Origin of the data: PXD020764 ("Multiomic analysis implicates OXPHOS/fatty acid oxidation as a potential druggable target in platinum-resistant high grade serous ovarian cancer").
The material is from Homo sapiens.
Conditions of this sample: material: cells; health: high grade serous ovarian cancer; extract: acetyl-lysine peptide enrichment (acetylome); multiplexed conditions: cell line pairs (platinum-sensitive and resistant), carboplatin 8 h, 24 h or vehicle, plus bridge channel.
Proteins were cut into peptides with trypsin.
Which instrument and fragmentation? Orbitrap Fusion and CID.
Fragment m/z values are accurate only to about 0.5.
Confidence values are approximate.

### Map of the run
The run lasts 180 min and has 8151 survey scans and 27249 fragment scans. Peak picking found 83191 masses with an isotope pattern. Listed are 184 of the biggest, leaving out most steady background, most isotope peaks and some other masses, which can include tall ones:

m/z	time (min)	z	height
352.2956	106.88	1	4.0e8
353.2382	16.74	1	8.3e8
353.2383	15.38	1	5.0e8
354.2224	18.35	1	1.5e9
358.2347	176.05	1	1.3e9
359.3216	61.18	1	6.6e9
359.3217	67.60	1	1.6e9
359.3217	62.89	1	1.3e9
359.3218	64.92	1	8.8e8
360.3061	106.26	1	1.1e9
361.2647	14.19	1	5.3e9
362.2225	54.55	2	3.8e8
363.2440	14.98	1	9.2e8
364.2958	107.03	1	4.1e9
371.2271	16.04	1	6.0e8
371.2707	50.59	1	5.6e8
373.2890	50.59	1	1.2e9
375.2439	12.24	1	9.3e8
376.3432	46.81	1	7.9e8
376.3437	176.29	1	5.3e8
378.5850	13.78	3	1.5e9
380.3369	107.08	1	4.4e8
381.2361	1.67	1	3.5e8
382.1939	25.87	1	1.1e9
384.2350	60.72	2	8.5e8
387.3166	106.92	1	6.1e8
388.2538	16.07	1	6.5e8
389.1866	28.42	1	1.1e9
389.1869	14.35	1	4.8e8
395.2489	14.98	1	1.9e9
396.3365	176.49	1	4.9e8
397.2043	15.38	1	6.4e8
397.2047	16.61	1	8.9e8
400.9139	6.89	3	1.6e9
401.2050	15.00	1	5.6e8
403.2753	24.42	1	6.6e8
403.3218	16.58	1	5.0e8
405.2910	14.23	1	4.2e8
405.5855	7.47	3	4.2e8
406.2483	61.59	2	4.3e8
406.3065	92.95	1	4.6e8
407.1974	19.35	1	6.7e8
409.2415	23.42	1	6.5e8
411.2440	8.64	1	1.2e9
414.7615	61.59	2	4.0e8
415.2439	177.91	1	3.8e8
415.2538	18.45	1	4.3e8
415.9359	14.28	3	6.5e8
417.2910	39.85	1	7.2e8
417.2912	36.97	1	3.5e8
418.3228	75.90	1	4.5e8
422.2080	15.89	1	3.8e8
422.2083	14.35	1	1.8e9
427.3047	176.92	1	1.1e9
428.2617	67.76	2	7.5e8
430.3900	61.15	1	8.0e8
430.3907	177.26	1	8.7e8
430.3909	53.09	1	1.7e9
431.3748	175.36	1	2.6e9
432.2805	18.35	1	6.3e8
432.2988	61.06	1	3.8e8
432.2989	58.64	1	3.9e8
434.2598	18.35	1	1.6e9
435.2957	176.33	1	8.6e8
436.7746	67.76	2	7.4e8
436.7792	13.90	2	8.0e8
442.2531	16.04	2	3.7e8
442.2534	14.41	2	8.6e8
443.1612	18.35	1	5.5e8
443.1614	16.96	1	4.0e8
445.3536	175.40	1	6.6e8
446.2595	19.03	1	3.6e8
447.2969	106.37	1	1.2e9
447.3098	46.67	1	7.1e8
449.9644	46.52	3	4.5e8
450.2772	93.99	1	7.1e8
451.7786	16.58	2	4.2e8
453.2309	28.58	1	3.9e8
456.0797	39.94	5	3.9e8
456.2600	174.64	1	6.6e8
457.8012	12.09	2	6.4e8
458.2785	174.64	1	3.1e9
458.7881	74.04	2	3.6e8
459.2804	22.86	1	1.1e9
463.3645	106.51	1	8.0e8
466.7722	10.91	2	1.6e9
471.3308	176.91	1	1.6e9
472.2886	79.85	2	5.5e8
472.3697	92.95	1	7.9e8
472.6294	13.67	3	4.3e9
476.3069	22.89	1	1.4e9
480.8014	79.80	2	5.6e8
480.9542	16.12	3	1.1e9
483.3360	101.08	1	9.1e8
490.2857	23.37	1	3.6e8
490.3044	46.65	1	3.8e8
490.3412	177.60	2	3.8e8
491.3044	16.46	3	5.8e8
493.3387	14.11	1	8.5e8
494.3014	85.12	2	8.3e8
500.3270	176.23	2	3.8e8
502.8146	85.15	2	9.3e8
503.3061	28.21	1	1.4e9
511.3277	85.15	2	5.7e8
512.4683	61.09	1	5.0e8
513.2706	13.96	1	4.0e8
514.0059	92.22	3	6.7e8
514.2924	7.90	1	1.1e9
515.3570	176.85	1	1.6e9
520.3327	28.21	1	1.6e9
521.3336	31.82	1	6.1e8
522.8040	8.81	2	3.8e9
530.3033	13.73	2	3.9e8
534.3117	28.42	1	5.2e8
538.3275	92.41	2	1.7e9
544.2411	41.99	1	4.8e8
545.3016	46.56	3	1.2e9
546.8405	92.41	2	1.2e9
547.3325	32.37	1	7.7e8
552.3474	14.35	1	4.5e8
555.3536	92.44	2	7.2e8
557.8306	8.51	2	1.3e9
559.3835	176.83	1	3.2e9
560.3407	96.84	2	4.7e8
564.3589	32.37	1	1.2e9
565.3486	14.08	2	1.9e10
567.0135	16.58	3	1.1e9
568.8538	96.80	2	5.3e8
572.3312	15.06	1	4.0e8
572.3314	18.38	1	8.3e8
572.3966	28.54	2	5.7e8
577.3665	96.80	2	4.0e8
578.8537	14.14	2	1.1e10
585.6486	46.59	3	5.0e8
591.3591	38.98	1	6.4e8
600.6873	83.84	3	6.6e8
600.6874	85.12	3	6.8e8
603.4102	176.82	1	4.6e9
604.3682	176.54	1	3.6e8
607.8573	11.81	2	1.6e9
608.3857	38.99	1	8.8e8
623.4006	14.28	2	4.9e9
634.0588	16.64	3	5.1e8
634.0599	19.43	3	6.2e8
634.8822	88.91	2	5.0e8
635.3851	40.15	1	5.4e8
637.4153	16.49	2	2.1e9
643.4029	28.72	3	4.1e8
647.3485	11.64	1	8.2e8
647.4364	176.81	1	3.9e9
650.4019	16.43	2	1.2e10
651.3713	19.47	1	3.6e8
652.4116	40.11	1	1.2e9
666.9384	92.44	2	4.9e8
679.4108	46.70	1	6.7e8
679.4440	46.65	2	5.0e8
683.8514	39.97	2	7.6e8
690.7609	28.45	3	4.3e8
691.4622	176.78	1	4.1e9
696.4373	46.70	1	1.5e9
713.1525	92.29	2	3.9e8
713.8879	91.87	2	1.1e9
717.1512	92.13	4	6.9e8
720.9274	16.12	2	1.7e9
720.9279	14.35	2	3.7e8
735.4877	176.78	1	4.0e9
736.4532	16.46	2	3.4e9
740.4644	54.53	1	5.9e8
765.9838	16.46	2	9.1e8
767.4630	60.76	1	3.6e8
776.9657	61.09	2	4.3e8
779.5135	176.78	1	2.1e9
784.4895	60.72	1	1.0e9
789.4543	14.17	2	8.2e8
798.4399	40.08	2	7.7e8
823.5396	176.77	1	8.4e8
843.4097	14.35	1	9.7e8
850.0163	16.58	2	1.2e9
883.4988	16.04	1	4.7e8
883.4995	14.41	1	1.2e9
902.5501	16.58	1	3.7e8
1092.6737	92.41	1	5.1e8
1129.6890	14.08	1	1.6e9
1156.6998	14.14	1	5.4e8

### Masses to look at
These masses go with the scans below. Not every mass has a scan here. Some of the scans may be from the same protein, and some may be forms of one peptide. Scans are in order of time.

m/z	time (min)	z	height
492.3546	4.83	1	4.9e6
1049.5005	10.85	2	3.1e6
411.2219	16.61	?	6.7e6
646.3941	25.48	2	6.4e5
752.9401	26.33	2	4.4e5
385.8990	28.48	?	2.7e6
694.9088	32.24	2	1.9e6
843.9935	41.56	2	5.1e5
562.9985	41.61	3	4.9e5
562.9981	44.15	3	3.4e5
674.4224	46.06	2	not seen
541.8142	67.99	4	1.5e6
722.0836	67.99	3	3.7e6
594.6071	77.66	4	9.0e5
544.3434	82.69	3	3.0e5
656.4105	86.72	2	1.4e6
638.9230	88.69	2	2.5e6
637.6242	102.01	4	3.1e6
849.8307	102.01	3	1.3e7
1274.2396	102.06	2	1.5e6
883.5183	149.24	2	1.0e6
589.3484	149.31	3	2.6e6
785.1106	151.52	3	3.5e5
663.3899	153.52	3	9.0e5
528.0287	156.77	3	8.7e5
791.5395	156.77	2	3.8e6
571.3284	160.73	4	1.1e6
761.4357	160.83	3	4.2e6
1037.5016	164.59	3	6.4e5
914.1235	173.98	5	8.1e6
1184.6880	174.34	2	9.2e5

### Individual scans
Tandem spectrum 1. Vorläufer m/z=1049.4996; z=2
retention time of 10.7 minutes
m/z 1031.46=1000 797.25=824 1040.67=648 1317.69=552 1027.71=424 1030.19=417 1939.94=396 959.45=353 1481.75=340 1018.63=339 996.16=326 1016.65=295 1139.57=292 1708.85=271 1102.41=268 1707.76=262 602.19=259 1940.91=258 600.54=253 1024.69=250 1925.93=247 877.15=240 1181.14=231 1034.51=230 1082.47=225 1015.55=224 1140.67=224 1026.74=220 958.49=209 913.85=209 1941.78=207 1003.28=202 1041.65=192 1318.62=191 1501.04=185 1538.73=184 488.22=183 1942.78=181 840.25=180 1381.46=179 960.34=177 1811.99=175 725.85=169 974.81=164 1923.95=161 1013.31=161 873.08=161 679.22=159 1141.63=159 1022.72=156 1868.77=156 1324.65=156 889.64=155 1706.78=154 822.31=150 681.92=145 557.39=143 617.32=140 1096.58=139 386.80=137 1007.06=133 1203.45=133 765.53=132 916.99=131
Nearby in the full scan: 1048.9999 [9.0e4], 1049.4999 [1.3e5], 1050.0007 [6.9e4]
What each peak is: -
Shortlist: none found

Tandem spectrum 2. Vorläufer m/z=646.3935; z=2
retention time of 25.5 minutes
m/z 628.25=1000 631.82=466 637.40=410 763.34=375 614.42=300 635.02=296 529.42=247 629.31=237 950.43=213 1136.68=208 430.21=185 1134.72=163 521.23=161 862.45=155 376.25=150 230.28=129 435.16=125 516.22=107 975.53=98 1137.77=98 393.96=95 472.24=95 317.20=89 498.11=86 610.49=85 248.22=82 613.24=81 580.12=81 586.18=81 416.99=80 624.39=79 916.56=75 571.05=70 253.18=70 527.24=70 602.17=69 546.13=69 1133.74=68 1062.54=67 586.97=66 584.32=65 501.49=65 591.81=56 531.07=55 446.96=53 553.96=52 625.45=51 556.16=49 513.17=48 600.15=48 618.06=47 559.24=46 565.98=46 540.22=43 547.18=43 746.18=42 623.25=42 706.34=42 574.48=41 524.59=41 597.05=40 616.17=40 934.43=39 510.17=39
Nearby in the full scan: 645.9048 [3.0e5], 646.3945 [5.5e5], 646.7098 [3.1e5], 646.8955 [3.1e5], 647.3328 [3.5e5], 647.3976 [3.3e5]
What each peak is: 376.25 is y1 +K[+229.1629] | 706.34 is y3 +C[+57.0215]K[+42.0106] | 763.34 is y4 +G | 862.45 is y5 +V | 975.53 is y6 +L | 317.20 is b1 +[+229.1629]-S | 430.21 is b2 +L | 529.42 is b3 +V | 586.18 is b4 +G | 916.56 is b6 +C[+57.0215]K[+42.0106] | 637.40 is p-H2O++
Shortlist:
1) [+229.1629]-SLVGC[+57.0215]K[+42.0106]K[+229.1629], 0.99
From: CASP8-associated protein 2 (CASP8AP2, Q9UKL3)

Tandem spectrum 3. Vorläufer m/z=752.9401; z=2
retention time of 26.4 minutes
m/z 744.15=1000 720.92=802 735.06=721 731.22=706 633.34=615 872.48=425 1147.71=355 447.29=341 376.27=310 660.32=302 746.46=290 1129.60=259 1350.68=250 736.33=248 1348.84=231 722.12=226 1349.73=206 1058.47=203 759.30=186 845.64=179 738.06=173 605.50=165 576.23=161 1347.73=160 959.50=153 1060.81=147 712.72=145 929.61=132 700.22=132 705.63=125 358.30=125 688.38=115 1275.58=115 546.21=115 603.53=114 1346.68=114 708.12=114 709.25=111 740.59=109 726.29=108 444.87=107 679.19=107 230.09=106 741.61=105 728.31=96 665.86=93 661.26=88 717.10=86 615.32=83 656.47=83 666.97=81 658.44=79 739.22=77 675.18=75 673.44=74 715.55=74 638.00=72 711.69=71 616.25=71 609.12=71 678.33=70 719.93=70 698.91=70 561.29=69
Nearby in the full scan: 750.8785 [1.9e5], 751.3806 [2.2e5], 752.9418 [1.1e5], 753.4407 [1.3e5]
What each peak is: 376.27 is y1 +K[+229.1629] | 447.29 is y2 +A | 576.23 is y3 +E | 633.34 is y4 +G | 746.46 is y5 +L | 845.64 is y6 +V | 959.50 is y7 +N | 1147.71 is y9 +ST | 546.21 is b3 +[+229.1629]-QST | 660.32 is b4 +N | 759.30 is b5 +V | 872.48 is b6 +L | 929.61 is b7 +G | 1058.47 is b8 +E | 1129.60 is b9 +A | 615.32 is y4-H2O | 358.30 is b1 or y1-H2O | 744.15 is p-H2O++ | 661.26 is b4 M+1
Shortlist:
1) [+229.1629]-QSTNVLGEAK[+229.1629], 0.99
From: Immunoglobulin G-binding protein A (spa, P38507, Staphylococcus aureus), a common contaminant

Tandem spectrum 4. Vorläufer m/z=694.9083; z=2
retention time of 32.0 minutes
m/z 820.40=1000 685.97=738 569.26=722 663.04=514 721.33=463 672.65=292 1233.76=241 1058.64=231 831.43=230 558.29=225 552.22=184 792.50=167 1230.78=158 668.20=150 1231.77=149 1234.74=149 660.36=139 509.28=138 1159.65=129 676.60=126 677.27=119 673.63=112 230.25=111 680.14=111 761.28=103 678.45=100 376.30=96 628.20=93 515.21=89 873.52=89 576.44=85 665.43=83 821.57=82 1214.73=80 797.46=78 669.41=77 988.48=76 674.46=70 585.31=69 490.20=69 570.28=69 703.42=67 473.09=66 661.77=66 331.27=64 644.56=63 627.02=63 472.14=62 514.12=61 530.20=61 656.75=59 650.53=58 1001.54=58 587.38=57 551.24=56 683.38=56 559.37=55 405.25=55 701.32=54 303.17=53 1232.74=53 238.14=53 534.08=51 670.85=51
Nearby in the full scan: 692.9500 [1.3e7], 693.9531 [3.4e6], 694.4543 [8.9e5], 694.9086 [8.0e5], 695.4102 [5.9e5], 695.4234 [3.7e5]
What each peak is: 472.14 is y4 | 569.26 is y5 +P | 668.20 is y6 +V | 831.43 is y7 +Y | 1001.54 is y8 +K[+42.0106] | 1058.64 is y9 +G | 331.27 is b1 +[+229.1629]-T | 558.29 is b3 +GK[+42.0106] | 721.33 is b4 +Y | 820.40 is b5 +V | 1214.73 is b9 | 551.24 is y5-H2O | 552.22 is y5-NH3 | 703.42 is b4-H2O | 303.17 is a1 | 685.97 is p-H2O++ | 559.37 is b3 M+1 | 570.28 is y5 M+1 | 821.57 is b5 M+1
Shortlist:
1) [+229.1629]-TGK[+42.0106]YVPPSLR, 0.99
From: Eukaryotic translation initiation factor 3 subunit G (EIF3G, O75821)

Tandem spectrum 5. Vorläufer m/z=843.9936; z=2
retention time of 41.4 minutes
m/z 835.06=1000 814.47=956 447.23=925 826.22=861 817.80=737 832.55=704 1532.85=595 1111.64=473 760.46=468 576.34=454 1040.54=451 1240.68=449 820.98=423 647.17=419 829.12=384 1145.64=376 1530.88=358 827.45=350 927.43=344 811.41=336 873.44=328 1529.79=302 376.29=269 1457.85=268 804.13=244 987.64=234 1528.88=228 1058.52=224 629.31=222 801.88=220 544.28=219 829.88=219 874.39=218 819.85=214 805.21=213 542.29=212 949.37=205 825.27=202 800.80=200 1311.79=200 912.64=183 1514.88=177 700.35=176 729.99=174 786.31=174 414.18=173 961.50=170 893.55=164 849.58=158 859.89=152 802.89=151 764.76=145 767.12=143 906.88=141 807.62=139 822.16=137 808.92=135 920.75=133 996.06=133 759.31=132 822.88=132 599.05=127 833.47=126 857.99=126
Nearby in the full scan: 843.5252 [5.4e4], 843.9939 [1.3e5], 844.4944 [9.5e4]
What each peak is: 376.29 is y1 +K[+229.1629] | 447.23 is y2 +A | 576.34 is y3 +E | 647.17 is y4 +A | 760.46 is y5 +L | 873.44 is y6 +L | 987.64 is y7 +N | 1058.52 is y8 +A | 1145.64 is y9 +S | 414.18 is b2 +[+229.1629]-PS | 542.29 is b3 +Q | 629.31 is b4 +S | 700.35 is b5 +A | 814.47 is b6 +N | 927.43 is b7 +L | 1040.54 is b8 +L | 1111.64 is b9 +A | 1240.68 is b10 +E | 1311.79 is b11 +A | 835.06 is p-H2O++ | 874.39 is y6 M+1
Shortlist:
1) [+229.1629]-PSQSANLLAEAK[+229.1629], 0.99
From: Immunoglobulin G-binding protein A (spa, P38507, Staphylococcus aureus), a common contaminant

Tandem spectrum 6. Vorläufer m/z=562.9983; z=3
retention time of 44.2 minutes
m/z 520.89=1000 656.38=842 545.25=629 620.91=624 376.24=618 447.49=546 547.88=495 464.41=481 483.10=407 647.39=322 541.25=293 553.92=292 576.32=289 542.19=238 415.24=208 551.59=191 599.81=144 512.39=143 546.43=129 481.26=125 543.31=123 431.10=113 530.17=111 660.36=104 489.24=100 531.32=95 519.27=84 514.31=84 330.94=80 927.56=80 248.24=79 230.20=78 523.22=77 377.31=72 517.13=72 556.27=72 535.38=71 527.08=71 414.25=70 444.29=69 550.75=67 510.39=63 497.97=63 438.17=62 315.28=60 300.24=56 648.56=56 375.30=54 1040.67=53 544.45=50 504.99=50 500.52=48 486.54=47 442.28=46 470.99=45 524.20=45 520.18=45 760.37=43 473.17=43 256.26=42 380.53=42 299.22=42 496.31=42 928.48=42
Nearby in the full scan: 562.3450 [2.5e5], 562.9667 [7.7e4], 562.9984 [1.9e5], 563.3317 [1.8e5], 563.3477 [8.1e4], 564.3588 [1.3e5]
The same neutral mass as scan 5, at another charge, but 3 min later. Recurring here: that scan's b2, b7, y1, y2, y3, y4 and y5.
What each peak is: 376.24 is y1 +K[+229.1629] | 447.49 is y2 +A | 576.32 is y3 +E | 647.39 is y4 +A | 760.37 is y5 +L | 530.17 is y8++ +ANL | 414.25 is b2 +[+229.1629]-PS | 927.56 is b7 | 464.41 is b7++ | 520.89 is b8++ +L | 620.91 is b10++ +AE | 656.38 is b11++ +A | 299.22 is a1 | 514.31 is a3 | 377.31 is y1 M+1 | 648.56 is y4 M+1 | 928.48 is b7 M+1
Shortlist:
1) [+229.1629]-PSQSANLLAEAK[+229.1629], 0.99
From: Immunoglobulin G-binding protein A (spa, P38507, Staphylococcus aureus), a common contaminant

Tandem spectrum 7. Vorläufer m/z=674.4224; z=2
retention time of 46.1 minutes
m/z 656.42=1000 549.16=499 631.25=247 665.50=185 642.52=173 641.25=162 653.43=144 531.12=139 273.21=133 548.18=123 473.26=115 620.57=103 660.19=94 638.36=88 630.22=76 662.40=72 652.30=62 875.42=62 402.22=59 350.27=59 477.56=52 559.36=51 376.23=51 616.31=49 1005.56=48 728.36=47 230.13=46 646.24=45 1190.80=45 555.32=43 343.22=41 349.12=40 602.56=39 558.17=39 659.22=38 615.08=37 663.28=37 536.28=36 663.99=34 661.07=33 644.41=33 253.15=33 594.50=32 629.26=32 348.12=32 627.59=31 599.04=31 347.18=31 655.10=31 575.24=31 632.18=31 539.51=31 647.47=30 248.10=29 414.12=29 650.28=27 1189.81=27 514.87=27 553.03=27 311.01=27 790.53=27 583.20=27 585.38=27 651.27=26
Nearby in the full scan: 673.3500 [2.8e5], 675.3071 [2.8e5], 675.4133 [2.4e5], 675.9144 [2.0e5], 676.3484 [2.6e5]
What each peak is: 376.23 is y1 +K[+229.1629] | 473.26 is y2 +P | 790.53 is y4 +K[+42.0106]F | 1005.56 is y6 +SQ | 343.22 is b1 +[+229.1629]-L | 728.36 is b4 +SQK[+42.0106] | 875.42 is b5 +F | 402.22 is a2 | 665.50 is p-H2O++
Shortlist:
1) [+229.1629]-LSQK[+42.0106]FPK[+229.1629], 0.90
From: Albumin (ALB, P02769, Bos taurus), a common contaminant

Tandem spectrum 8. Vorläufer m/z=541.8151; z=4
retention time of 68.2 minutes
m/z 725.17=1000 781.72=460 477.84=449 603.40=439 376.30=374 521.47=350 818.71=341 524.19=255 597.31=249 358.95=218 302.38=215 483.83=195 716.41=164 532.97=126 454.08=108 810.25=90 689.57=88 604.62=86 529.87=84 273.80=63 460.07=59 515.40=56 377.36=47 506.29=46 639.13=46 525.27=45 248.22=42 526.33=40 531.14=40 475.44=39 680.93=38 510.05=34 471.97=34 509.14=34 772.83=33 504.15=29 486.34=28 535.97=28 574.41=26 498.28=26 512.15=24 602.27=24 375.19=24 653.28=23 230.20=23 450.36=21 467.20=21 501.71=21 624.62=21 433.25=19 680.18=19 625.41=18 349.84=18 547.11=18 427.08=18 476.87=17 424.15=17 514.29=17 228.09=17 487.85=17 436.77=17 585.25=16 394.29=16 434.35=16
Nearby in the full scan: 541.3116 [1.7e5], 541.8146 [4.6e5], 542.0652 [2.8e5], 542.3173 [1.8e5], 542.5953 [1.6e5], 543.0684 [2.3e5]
What each peak is: 376.30 is y1 +K[+229.1629] | 603.40 is y3 +GK[+42.0106] | 302.38 is y3++ | 716.41 is y4 +I | 602.27 is b3 +[+229.1629]-RTD | 689.57 is b10++ | 725.17 is b11++ +A | 781.72 is b12++ +I | 810.25 is b13++ +G | 597.31 is b14+++ +K[+42.0106] | 377.36 is y1 M+1
Shortlist:
1) [+229.1629]-RTDIFGVEETAIGK[+42.0106]K[+229.1629], 0.99
From: Splicing factor 3A subunit 1 (SF3A1, Q15459)

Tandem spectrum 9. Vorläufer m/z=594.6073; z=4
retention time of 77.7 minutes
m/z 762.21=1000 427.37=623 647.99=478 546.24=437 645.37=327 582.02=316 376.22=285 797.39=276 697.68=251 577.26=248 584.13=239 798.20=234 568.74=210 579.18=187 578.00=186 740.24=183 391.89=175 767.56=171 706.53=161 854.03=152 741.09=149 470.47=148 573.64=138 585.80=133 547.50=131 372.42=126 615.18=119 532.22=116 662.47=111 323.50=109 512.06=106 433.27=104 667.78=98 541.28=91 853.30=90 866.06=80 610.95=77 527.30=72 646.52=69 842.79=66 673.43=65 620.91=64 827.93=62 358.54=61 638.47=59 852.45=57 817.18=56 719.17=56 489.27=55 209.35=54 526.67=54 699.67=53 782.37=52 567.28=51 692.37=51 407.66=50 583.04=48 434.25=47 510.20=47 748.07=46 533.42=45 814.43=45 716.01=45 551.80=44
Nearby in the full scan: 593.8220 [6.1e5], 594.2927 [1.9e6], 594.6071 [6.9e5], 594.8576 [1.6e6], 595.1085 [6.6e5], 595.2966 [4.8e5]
What each peak is: 376.22 is y1 +K[+229.1629] | 546.24 is y2 +K[+42.0106] | 645.37 is y3 +V | 782.37 is y4 +H | 391.89 is y4++ | 853.30 is y5 +A | 427.37 is y5++ | 541.28 is y7++ +VE | 662.47 is y9++ +EL | 719.17 is y10++ +L | 767.56 is y11++ +P | 512.06 is y11+++ | 817.18 is y12++ +V | 372.42 is b4++ | 470.47 is b6++ +VP | 647.99 is b9++ +LEL | 697.68 is b10++ +V | 762.21 is b11++ +E | 797.39 is b12++ +A | 866.06 is b13++ +H | 646.52 is y3 M+1
Shortlist:
1) [+229.1629]-VREEVPLELVEAHVK[+42.0106]K[+229.1629], 0.99
From: SWI/SNF complex subunit SMARCC1 (SMARCC1, Q92922)

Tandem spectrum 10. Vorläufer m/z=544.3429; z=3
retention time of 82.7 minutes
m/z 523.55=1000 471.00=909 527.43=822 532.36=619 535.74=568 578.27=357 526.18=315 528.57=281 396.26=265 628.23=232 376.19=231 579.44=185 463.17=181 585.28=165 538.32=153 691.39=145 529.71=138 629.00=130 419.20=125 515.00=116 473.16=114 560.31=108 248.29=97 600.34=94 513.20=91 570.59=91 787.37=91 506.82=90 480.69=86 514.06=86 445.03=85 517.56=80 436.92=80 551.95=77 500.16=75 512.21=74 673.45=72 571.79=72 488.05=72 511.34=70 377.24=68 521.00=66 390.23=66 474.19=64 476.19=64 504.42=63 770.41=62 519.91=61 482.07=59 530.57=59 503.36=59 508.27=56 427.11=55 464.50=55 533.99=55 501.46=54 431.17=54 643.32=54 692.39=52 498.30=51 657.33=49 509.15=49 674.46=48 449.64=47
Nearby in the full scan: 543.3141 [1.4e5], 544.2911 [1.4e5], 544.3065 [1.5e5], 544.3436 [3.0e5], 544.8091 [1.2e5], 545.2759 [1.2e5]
What each peak is: 376.19 is y1 +K[+229.1629] | 463.17 is y2 +S | 578.27 is y3 +D | 691.39 is y4 +L | 431.17 is y5++ +K[+42.0106] | 523.55 is y7++ +AL | 551.95 is y8++ +G | 657.33 is b5 | 770.41 is b6 +L | 471.00 is b7++ +K[+42.0106] | 527.43 is b8++ +L | 585.28 is b9++ +D | 628.23 is b10++ +S | 560.31 is y3-H2O | 538.32 is p-H2O+++ | 377.24 is y1 M+1 | 692.39 is y4 M+1
Shortlist:
1) [+229.1629]-VLSGALK[+42.0106]LDSK[+229.1629], 0.99
From: Ethylmalonyl-CoA decarboxylase (ECHDC1, Q9NTX5)

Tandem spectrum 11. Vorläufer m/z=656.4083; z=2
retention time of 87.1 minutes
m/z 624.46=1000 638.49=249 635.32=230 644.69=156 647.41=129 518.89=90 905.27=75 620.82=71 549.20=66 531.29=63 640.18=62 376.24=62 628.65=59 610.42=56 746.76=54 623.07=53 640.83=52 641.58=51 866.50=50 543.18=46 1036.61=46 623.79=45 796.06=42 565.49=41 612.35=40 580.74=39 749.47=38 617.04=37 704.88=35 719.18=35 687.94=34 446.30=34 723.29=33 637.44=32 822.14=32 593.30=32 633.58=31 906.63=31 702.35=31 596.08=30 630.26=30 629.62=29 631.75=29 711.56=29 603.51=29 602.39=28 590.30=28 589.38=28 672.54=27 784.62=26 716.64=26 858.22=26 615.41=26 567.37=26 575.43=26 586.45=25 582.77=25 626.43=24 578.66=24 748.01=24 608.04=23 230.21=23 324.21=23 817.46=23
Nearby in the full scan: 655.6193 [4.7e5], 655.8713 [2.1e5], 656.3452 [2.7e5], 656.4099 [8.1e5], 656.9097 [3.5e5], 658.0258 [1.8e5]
What each peak is: 376.24 is y1 +K[+229.1629] | 610.42 is y3 +FS | 589.38 is b3 +[+229.1629]-LM[+15.9949]V | 702.35 is b4 +I | 446.30 is y2-NH3 | 593.30 is y3-NH3 | 647.41 is p-H2O++
Shortlist:
1) [+229.1629]-LM[+15.9949]VIFSK[+229.1629], 0.90
From: 45 kDa calcium-binding protein (SDF4, Q9BRK5)

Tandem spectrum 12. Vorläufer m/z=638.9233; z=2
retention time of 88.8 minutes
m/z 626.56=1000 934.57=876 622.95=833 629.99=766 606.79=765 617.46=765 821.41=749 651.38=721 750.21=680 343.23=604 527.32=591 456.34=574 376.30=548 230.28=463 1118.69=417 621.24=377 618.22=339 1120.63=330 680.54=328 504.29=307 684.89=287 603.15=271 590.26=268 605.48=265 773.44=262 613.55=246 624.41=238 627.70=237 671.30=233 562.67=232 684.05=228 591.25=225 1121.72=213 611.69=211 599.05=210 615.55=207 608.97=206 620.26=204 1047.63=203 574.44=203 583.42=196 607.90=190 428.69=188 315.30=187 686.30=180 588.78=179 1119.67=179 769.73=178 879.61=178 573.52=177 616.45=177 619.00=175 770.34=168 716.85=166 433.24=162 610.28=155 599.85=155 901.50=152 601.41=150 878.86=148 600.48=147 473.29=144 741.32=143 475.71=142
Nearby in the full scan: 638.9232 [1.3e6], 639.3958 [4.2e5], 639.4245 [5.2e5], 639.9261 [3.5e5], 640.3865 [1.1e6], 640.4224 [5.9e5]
What each peak is: 376.30 is y1 +K[+229.1629] | 504.29 is y2 +Q | 651.38 is y3 +F | 821.41 is y5 +AV | 934.57 is y6 +I | 343.23 is b1 +[+229.1629]-L | 456.34 is b2 +I | 527.32 is b3 +A | 626.56 is b4 +V | 773.44 is b5 +F | 901.50 is b6 +Q | 315.30 is a1 | 629.99 is p-H2O++ | 627.70 is b4 M+1
Shortlist:
1) [+229.1629]-LIAVFQK[+229.1629], 0.99
From: Protein S100-A11 (S100A11, P31949)

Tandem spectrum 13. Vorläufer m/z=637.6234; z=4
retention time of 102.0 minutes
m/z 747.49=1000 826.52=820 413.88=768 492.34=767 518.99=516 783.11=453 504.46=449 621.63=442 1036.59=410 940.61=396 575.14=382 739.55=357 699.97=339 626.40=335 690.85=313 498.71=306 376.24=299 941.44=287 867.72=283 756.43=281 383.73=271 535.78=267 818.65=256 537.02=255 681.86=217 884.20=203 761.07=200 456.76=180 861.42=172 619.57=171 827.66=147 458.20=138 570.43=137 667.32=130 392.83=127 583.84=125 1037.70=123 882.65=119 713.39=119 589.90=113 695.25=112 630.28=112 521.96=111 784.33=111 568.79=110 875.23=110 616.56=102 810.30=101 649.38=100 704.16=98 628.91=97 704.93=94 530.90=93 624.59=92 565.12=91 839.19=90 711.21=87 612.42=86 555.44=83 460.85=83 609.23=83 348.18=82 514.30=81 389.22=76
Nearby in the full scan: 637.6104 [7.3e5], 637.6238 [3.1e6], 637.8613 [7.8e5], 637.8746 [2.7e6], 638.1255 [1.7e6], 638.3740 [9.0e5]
What each peak is: 389.22 is y3 +TLR | 630.28 is y5 +QI | 826.52 is y7 +PV | 413.88 is y7++ | 1036.59 is y9 +PI | 518.99 is y9++ | 711.21 is y12++ +K[+42.0106]TL | 739.55 is y13++ +G | 783.11 is y14++ +S | 818.65 is y15++ +A | 882.65 is y16++ +Q | 458.20 is b2 +[+229.1629]-EV | 555.44 is b3 +P | 626.40 is b4 +A | 713.39 is b5 +S | 649.38 is b11++ | 699.97 is b12++ +T | 861.42 is b15++ +LPI | 612.42 is y5-H2O or y17+++ | 756.43 is b13++ or a6 | 827.66 is y7 M+1 | 1037.70 is y9 M+1
Shortlist:
1) [+229.1629]-EVPASAQASGK[+42.0106]TLPIPVQITLR, 0.99
From: Histone acetyltransferase KAT5 (KAT5, Q92993)

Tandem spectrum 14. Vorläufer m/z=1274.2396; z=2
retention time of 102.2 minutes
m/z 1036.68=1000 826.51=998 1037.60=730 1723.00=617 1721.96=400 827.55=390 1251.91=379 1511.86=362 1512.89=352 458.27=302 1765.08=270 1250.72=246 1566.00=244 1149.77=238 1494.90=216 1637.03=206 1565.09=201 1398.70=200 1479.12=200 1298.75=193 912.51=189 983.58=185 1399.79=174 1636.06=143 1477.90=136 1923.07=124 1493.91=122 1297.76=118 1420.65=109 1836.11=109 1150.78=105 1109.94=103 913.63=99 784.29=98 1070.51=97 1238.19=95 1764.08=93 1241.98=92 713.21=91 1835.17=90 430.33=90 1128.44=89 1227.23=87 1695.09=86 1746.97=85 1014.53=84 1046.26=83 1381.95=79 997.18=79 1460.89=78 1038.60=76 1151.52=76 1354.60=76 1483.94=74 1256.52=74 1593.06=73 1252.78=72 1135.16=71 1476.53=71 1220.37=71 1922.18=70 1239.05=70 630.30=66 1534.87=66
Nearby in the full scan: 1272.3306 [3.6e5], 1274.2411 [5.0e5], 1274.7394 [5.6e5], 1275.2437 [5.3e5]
The same neutral mass as scan 13, at another charge and at about the same time. Recurring here: that scan's b2, y5, y7 and y9.
What each peak is: 630.30 is y5 | 826.51 is y7 +PV | 1036.68 is y9 +PI | 1149.77 is y10 +L | 1250.72 is y11 +T | 1477.90 is y13 +GK[+42.0106] | 1565.09 is y14 +S | 1636.06 is y15 +A | 1764.08 is y16 +Q | 1835.17 is y17 +A | 1922.18 is y18 +S | 997.18 is y19++ +A | 458.27 is b2 +[+229.1629]-EV | 912.51 is b7 | 983.58 is b8 +A | 1070.51 is b9 +S | 1297.76 is b11 +GK[+42.0106] | 1398.70 is b12 +T | 1511.86 is b13 +L | 1721.96 is b15 +PI | 1460.89 is y13-NH3 | 1746.97 is y16-NH3 | 1493.91 is b13-H2O | 1494.90 is b13-NH3 | 430.33 is a2 | 1483.94 is a13 | 827.55 is y7 M+1 | 913.63 is b7 M+1 | 1037.60 is y9 M+1 | 1150.78 is y10 M+1 | 1399.79 is b12 M+1 | 1512.89 is b13 M+1 | 1566.00 is y14 M+1 | 1836.11 is y17 M+1
Shortlist:
1) [+229.1629]-EVPASAQASGK[+42.0106]TLPIPVQITLR, 0.99
From: Histone acetyltransferase KAT5 (KAT5, Q92993)

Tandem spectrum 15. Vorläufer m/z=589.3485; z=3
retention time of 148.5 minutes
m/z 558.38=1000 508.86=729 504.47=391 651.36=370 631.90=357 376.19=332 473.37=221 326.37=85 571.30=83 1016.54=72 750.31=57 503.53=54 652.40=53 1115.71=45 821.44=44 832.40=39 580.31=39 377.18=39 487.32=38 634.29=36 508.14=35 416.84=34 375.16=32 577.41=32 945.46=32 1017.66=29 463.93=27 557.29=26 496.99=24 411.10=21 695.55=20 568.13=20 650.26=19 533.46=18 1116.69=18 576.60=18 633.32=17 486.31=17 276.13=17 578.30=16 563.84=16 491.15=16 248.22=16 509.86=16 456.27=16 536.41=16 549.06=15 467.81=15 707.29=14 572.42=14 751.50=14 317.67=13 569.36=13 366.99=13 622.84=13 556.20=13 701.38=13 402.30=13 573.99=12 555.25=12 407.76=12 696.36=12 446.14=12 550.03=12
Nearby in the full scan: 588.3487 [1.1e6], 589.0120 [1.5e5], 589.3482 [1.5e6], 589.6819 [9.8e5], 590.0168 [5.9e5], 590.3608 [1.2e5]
Compared with scan 12, this peptide measures about 489.19 Da heavier. The peaks in common include that scan's y1, y2, y3 and y5. Moved by the same mass: scan 12's b1 to 832.40 (b5 here), b2 to 945.46 (b6 here), b3 to 1016.54 (b7 here), b4 to 1115.71 (b8 here).
What each peak is: 376.19 is y1 +K[+229.1629] | 504.47 is y2 +Q | 651.36 is y3 +F | 326.37 is y3++ | 750.31 is y4 +V | 821.44 is y5 +A | 411.10 is y5++ | 832.40 is b5 | 416.84 is b5++ | 945.46 is b6 +I | 473.37 is b6++ | 1016.54 is b7 +A | 508.86 is b7++ | 1115.71 is b8 +V | 558.38 is b8++ | 631.90 is b9++ +F | 487.32 is y2-NH3 | 634.29 is y3-NH3 | 377.18 is y1 M+1 | 652.40 is y3 M+1 | 751.50 is y4 M+1 | 1017.66 is b7 M+1 | 1116.69 is b8 M+1
Shortlist:
1) [+229.1629]-C[+57.0215]IESLIAVFQK[+229.1629], 0.99
From: Protein S100-A11 (S100A11, P31949)

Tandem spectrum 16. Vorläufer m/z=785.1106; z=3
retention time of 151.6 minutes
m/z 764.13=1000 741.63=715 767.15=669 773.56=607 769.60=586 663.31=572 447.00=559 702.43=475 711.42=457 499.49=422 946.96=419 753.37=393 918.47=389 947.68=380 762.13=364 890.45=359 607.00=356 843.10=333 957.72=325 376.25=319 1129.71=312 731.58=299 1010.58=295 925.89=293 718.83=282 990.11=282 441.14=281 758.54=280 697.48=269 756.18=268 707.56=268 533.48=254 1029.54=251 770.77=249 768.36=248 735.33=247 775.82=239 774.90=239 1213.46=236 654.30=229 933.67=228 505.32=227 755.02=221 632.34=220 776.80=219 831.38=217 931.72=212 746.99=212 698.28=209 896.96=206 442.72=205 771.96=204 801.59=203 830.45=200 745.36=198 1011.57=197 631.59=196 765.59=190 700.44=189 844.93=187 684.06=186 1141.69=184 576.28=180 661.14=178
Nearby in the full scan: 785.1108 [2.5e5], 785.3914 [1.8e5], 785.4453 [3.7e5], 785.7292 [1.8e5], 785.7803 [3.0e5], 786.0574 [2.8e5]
What each peak is: 702.43 is y7 | 830.45 is y9 +AG | 1141.69 is y12 +PLT | 442.72 is b6++ | 499.49 is b7++ +L | 607.00 is b9++ +SQ | 890.45 is b16++ | 946.96 is b17++ +I
Shortlist:
1) [+229.1629]-GK[+42.0106]VQAELSQPLTAGGAISELL, 0.99
From: Retinoblastoma-binding protein 5 (RBBP5, Q15291)

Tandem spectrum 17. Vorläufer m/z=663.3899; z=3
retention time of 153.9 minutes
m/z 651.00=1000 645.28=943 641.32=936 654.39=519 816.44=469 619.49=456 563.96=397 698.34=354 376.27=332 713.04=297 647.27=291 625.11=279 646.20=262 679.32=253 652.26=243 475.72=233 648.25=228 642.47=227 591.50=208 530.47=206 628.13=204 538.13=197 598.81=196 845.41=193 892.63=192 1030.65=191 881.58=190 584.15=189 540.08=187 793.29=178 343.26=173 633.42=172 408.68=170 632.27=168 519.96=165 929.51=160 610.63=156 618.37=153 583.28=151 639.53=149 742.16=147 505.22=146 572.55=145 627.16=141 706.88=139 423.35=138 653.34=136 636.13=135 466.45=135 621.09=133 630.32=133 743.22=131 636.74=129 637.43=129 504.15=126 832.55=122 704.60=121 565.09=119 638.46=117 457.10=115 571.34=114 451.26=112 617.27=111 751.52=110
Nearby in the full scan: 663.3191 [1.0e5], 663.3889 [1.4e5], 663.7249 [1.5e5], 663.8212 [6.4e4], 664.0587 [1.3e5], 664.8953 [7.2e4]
What each peak is: 679.32 is y5 | 816.44 is y6 +H | 929.51 is y7 +L | 343.26 is b1 +[+229.1629]-L | 698.34 is b4 +NLQ | 845.41 is b5 +F | 530.47 is b7++ +LT | 713.04 is b10++ +LHD
Shortlist:
1) [+229.1629]-LNLQFLTLHDYLLR, 0.99
From: RNA helicase aquarius (AQR, O60306)

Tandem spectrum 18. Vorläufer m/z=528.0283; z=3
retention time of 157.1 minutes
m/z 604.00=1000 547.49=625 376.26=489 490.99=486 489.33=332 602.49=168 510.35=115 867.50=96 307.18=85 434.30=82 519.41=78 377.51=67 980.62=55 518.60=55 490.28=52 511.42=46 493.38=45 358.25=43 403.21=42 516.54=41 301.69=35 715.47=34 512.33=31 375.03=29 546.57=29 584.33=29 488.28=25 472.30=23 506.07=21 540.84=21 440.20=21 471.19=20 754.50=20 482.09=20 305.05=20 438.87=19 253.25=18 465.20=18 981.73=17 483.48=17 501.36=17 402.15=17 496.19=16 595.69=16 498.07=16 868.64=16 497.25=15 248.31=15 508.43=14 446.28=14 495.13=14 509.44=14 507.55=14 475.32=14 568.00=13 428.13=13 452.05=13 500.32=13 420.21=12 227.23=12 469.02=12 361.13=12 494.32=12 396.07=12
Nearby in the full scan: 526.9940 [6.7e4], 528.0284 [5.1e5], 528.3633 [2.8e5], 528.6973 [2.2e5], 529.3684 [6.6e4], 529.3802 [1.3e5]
What each peak is: 376.26 is y1 +K[+229.1629] | 489.33 is y2 +L | 602.49 is y3 +I | 301.69 is y3++ | 715.47 is y4 +I | 440.20 is b2 +[+229.1629]-PL | 867.50 is b7 | 434.30 is b7++ | 980.62 is b8 +I | 490.99 is b8++ | 547.49 is b9++ +I | 604.00 is b10++ +L | 584.33 is y3-H2O | 510.35 is b3-NH3 | 490.28 is y2 M+1 | 511.42 is b3-NH3 M+1 | 868.64 is b7 M+1 | 981.73 is b8 M+1
Shortlist:
1) [+229.1629]-PLSIGGIIILK[+229.1629], 0.99
From: 26S proteasome non-ATPase regulatory subunit 1 (PSMD1, Q99460)

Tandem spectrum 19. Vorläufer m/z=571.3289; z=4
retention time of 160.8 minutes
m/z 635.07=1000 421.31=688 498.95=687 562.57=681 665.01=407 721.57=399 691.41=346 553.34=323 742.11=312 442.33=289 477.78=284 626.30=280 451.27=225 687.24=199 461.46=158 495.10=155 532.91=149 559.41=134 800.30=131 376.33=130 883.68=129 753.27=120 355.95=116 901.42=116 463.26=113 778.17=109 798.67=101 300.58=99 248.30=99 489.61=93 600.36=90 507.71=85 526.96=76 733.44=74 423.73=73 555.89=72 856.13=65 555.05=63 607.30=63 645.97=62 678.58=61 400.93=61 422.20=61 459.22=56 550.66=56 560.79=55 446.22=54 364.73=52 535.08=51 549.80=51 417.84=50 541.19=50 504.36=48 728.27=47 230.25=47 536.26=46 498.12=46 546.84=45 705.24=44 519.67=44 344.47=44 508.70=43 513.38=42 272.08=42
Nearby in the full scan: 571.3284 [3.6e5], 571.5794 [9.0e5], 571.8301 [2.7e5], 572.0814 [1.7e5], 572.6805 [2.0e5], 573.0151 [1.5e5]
What each peak is: 376.33 is y1 +K[+229.1629] | 463.26 is y2 +S | 600.36 is y3 +H | 300.58 is y3++ | 728.27 is y4 +Q | 421.31 is y5++ +I | 477.78 is y6++ +L | 635.07 is y8++ +QW | 691.41 is y9++ +L | 461.46 is y9+++ | 742.11 is y10++ +T | 495.10 is y10+++ | 798.67 is y11++ +I | 532.91 is y11+++ | 856.13 is y12++ +D | 459.22 is b2 +[+229.1629]-DN | 687.24 is b4 +ID | 800.30 is b5 +I | 901.42 is b6 +T | 507.71 is b7++ +L | 665.01 is b9++ +QW | 721.57 is b10++ +L | 778.17 is b11++ +I | 446.22 is y2-NH3 | 498.95 is b7-H2O++
Shortlist:
1) [+229.1629]-DNIDITLQWLIQHSK[+229.1629], 0.99
From: ADP-ribosylation factor-like protein 8A (ARL8A, Q96BM9) (or a close relative)

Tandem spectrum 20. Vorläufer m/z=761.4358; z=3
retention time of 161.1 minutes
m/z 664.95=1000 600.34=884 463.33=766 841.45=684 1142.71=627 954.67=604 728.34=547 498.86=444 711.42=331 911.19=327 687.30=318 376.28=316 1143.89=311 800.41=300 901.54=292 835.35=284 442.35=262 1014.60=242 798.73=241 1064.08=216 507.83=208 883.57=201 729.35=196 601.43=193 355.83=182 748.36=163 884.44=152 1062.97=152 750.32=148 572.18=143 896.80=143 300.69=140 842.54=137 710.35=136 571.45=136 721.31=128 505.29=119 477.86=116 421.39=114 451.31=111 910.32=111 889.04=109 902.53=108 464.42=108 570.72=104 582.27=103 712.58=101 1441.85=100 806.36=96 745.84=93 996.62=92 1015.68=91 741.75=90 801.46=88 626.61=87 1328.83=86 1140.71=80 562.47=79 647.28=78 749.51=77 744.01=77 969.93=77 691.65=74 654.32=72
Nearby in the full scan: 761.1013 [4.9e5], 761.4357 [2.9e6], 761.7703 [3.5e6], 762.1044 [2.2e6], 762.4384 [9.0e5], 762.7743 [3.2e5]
Same neutral mass as scan 19, in a different charge state and at about the same time. Recurring here: that scan's y3, y3++, y4, y5++, y6++, y9++, y10++ and y11++.
What each peak is: 376.28 is y1 +K[+229.1629] | 463.33 is y2 +S | 600.34 is y3 +H | 300.69 is y3++ | 728.34 is y4 +Q | 841.45 is y5 +I | 421.39 is y5++ | 954.67 is y6 +L | 477.86 is y6++ | 1140.71 is y7 +W | 570.72 is y7++ | 691.65 is y9++ +LQ | 741.75 is y10++ +T | 798.73 is y11++ +I | 969.93 is y14++ +NID | 687.30 is b4 | 800.41 is b5 +I | 901.54 is b6 +T | 1014.60 is b7 +L | 507.83 is b7++ | 1142.71 is b8 +Q | 1328.83 is b9 +W | 664.95 is b9++ | 1441.85 is b10 +L | 721.31 is b10++ | 910.32 is b13++ +IQH | 582.27 is y3-H2O | 710.35 is y4-H2O | 711.42 is y4-NH3 | 883.57 is b6-H2O | 996.62 is b7-H2O | 498.86 is b7-H2O++ | 572.18 is b3 or b8++ | 464.42 is y2 M+1 | 601.43 is y3 M+1 | 712.58 is y4-NH3 M+1 | 729.35 is y4 M+1 | 801.46 is b5 M+1 | 842.54 is y5 M+1 | 902.53 is b6 M+1 | 1015.68 is b7 M+1 | 1143.89 is b8 M+1
Shortlist:
1) [+229.1629]-DNIDITLQWLIQHSK[+229.1629], 0.99
From: ADP-ribosylation factor-like protein 8A (ARL8A, Q96BM9) (or a close relative)

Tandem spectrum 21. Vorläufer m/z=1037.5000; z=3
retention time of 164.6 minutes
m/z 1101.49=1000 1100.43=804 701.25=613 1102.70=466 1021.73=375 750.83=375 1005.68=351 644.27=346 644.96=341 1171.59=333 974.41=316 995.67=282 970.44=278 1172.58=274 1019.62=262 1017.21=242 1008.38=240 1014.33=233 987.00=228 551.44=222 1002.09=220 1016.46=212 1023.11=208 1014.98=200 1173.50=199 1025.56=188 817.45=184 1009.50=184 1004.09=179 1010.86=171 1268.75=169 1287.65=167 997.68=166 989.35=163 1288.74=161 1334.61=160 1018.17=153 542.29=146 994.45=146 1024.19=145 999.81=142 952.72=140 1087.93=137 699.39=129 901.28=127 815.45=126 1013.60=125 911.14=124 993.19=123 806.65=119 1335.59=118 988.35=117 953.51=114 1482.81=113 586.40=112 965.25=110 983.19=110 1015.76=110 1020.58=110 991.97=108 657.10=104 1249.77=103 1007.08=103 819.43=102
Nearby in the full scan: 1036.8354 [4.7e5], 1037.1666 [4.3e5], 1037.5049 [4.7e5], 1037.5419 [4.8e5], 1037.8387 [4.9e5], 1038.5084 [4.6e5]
What each peak is: 657.10 is y5 | 817.45 is y6 +C[+57.0215] | 1100.43 is y8 +PW | 1171.59 is y9 +A | 586.40 is y9++ | 1334.61 is y10 +Y | 699.39 is b4 | 901.28 is b6 +SD | 988.35 is b7 +S | 1101.49 is b8 +L | 1287.65 is b9 +W | 750.83 is b11++ +LV | 1005.68 is b15++ | 970.44 is b7-H2O or b14++ | 1172.58 is y9 M+1 | 1288.74 is b9 M+1 | 1335.59 is y10 M+1
Shortlist:
1) [+229.1629]-EVIQSDSLWLVEFYAPWC[+57.0215]GHC[+57.0215]QR selected as M+1, 0.85
2) none of these, 0.15
From: Protein disulfide-isomerase A6 (PDIA6, Q15084)

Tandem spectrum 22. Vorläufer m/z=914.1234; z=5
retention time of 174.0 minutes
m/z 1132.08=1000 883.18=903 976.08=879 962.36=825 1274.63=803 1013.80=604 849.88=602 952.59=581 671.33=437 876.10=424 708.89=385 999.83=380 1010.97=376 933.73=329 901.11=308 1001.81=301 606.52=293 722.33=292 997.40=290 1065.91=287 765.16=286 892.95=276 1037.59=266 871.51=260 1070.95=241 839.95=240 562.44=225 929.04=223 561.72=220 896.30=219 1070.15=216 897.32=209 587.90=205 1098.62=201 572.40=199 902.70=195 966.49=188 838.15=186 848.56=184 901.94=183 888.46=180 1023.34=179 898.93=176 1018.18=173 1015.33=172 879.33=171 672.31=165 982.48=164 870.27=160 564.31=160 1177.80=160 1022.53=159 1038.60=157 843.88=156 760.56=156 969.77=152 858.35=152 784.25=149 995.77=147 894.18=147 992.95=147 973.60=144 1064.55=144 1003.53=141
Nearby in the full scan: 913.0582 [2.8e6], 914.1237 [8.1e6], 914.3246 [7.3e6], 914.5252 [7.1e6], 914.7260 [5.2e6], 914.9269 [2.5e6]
What each peak is: 564.31 is y3 +TSK[+229.1629] | 722.33 is y5 +GT | 966.49 is y7 +ED | 1037.59 is y8 +A | 587.90 is y9++ +H | 849.88 is y22+++ | 572.40 is b3 +[+229.1629]-QVD | 671.33 is b4 +V | 982.48 is b7 +PTL | 1010.97 is b18++ | 672.31 is b4 M+1 | 1038.60 is y8 M+1
Shortlist:
1) [+229.1629]-QVDVPTLTGAFGILAAHVPTLQVLRPGLVVVHAEDGTTSK[+229.1629] selected as M+1, 0.85
2) none of these, 0.15
From: ATP synthase F(1) complex subunit delta, mitochondrial (ATP5F1D, P30049)

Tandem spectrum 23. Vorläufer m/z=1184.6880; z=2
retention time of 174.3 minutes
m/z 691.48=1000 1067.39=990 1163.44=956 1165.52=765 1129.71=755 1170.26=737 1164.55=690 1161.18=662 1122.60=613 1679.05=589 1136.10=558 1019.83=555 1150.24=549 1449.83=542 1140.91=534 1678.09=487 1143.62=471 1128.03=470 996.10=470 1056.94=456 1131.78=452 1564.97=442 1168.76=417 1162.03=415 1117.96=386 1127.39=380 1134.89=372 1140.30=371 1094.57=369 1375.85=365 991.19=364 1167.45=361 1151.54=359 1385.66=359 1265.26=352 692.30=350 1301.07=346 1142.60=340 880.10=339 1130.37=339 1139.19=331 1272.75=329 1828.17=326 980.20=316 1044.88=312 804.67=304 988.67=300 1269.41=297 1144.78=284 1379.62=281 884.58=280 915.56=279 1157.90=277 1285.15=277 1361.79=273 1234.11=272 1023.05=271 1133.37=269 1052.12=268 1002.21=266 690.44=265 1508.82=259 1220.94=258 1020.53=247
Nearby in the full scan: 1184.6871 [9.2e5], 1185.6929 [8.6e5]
What each peak is: 691.48 is y4 | 804.67 is y5 +I | 1361.79 is y10 | 1508.82 is y11 +F | 1679.05 is y13 +GL | 690.44 is b4 | 1094.57 is b8 | 1449.83 is b11 +LNQ | 1564.97 is b12 +D | 1678.09 is b13 +I | 692.30 is y4 M+1
Shortlist:
1) [+229.1629]-LFVTGLFSLNQDIPAFK[+229.1629], 0.99
From: Exportin-1 (XPO1, O14980)

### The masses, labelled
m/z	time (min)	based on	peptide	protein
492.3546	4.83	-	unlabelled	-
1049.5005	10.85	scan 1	unlabelled	-
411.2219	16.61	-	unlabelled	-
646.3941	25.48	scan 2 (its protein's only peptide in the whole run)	[+229.1629]-SLVGC[+57.0215]K[+42.0106]K[+229.1629]	CASP8AP2 (rests on one peptide)
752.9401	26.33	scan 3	[+229.1629]-QSTNVLGEAK[+229.1629]	spa of Staphylococcus aureus, a contaminant
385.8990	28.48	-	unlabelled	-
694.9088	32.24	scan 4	[+229.1629]-TGK[+42.0106]YVPPSLR	EIF3G
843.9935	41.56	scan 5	[+229.1629]-PSQSANLLAEAK[+229.1629]	spa of Staphylococcus aureus, a contaminant
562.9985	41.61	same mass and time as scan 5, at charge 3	[+229.1629]-PSQSANLLAEAK[+229.1629]	spa of Staphylococcus aureus, a contaminant
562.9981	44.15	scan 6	[+229.1629]-PSQSANLLAEAK[+229.1629]	spa of Staphylococcus aureus, a contaminant
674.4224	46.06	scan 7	[+229.1629]-LSQK[+42.0106]FPK[+229.1629]	ALB of Bos taurus, a contaminant
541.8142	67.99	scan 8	[+229.1629]-RTDIFGVEETAIGK[+42.0106]K[+229.1629]	SF3A1
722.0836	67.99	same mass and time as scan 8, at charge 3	[+229.1629]-RTDIFGVEETAIGK[+42.0106]K[+229.1629]	SF3A1
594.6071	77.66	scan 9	[+229.1629]-VREEVPLELVEAHVK[+42.0106]K[+229.1629]	SMARCC1
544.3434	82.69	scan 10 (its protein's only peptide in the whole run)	[+229.1629]-VLSGALK[+42.0106]LDSK[+229.1629]	ECHDC1 (rests on one peptide)
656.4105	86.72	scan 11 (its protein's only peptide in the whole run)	[+229.1629]-LM[+15.9949]VIFSK[+229.1629]	SDF4 (rests on one peptide)
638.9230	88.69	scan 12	[+229.1629]-LIAVFQK[+229.1629]	S100A11
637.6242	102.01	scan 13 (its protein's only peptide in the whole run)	[+229.1629]-EVPASAQASGK[+42.0106]TLPIPVQITLR	KAT5 (rests on one peptide)
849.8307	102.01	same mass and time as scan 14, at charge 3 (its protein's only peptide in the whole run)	[+229.1629]-EVPASAQASGK[+42.0106]TLPIPVQITLR	KAT5 (rests on one peptide)
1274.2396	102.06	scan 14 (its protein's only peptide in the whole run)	[+229.1629]-EVPASAQASGK[+42.0106]TLPIPVQITLR	KAT5 (rests on one peptide)
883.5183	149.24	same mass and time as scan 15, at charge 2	[+229.1629]-C[+57.0215]IESLIAVFQK[+229.1629]	S100A11
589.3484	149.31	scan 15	[+229.1629]-C[+57.0215]IESLIAVFQK[+229.1629]	S100A11
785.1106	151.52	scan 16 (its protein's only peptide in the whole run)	[+229.1629]-GK[+42.0106]VQAELSQPLTAGGAISELL	RBBP5 (rests on one peptide)
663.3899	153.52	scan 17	[+229.1629]-LNLQFLTLHDYLLR	AQR
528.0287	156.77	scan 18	[+229.1629]-PLSIGGIIILK[+229.1629]	PSMD1
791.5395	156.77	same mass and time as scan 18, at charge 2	[+229.1629]-PLSIGGIIILK[+229.1629]	PSMD1
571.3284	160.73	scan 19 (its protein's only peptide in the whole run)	[+229.1629]-DNIDITLQWLIQHSK[+229.1629]	ARL8A (or a close relative) (rests on one peptide)
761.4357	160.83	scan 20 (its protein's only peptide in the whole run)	[+229.1629]-DNIDITLQWLIQHSK[+229.1629]	ARL8A (or a close relative) (rests on one peptide)
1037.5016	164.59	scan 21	[+229.1629]-EVIQSDSLWLVEFYAPWC[+57.0215]GHC[+57.0215]QR selected as M+1	PDIA6
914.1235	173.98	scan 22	[+229.1629]-QVDVPTLTGAFGILAAHVPTLQVLRPGLVVVHAEDGTTSK[+229.1629] selected as M+1	ATP5F1D
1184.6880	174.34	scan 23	[+229.1629]-LFVTGLFSLNQDIPAFK[+229.1629]	XPO1

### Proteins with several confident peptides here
- Scans 3, 5 and 6: 2 peptides of Immunoglobulin G-binding protein A (spa, P38507, Staphylococcus aureus), a common contaminant. These scans cover residues 135-144 and 191-202 of its 508 residues.
- Scans 12 and 15: 2 peptides of Protein S100-A11 (S100A11, P31949). These scans cover residues 13-23 of its 105 residues.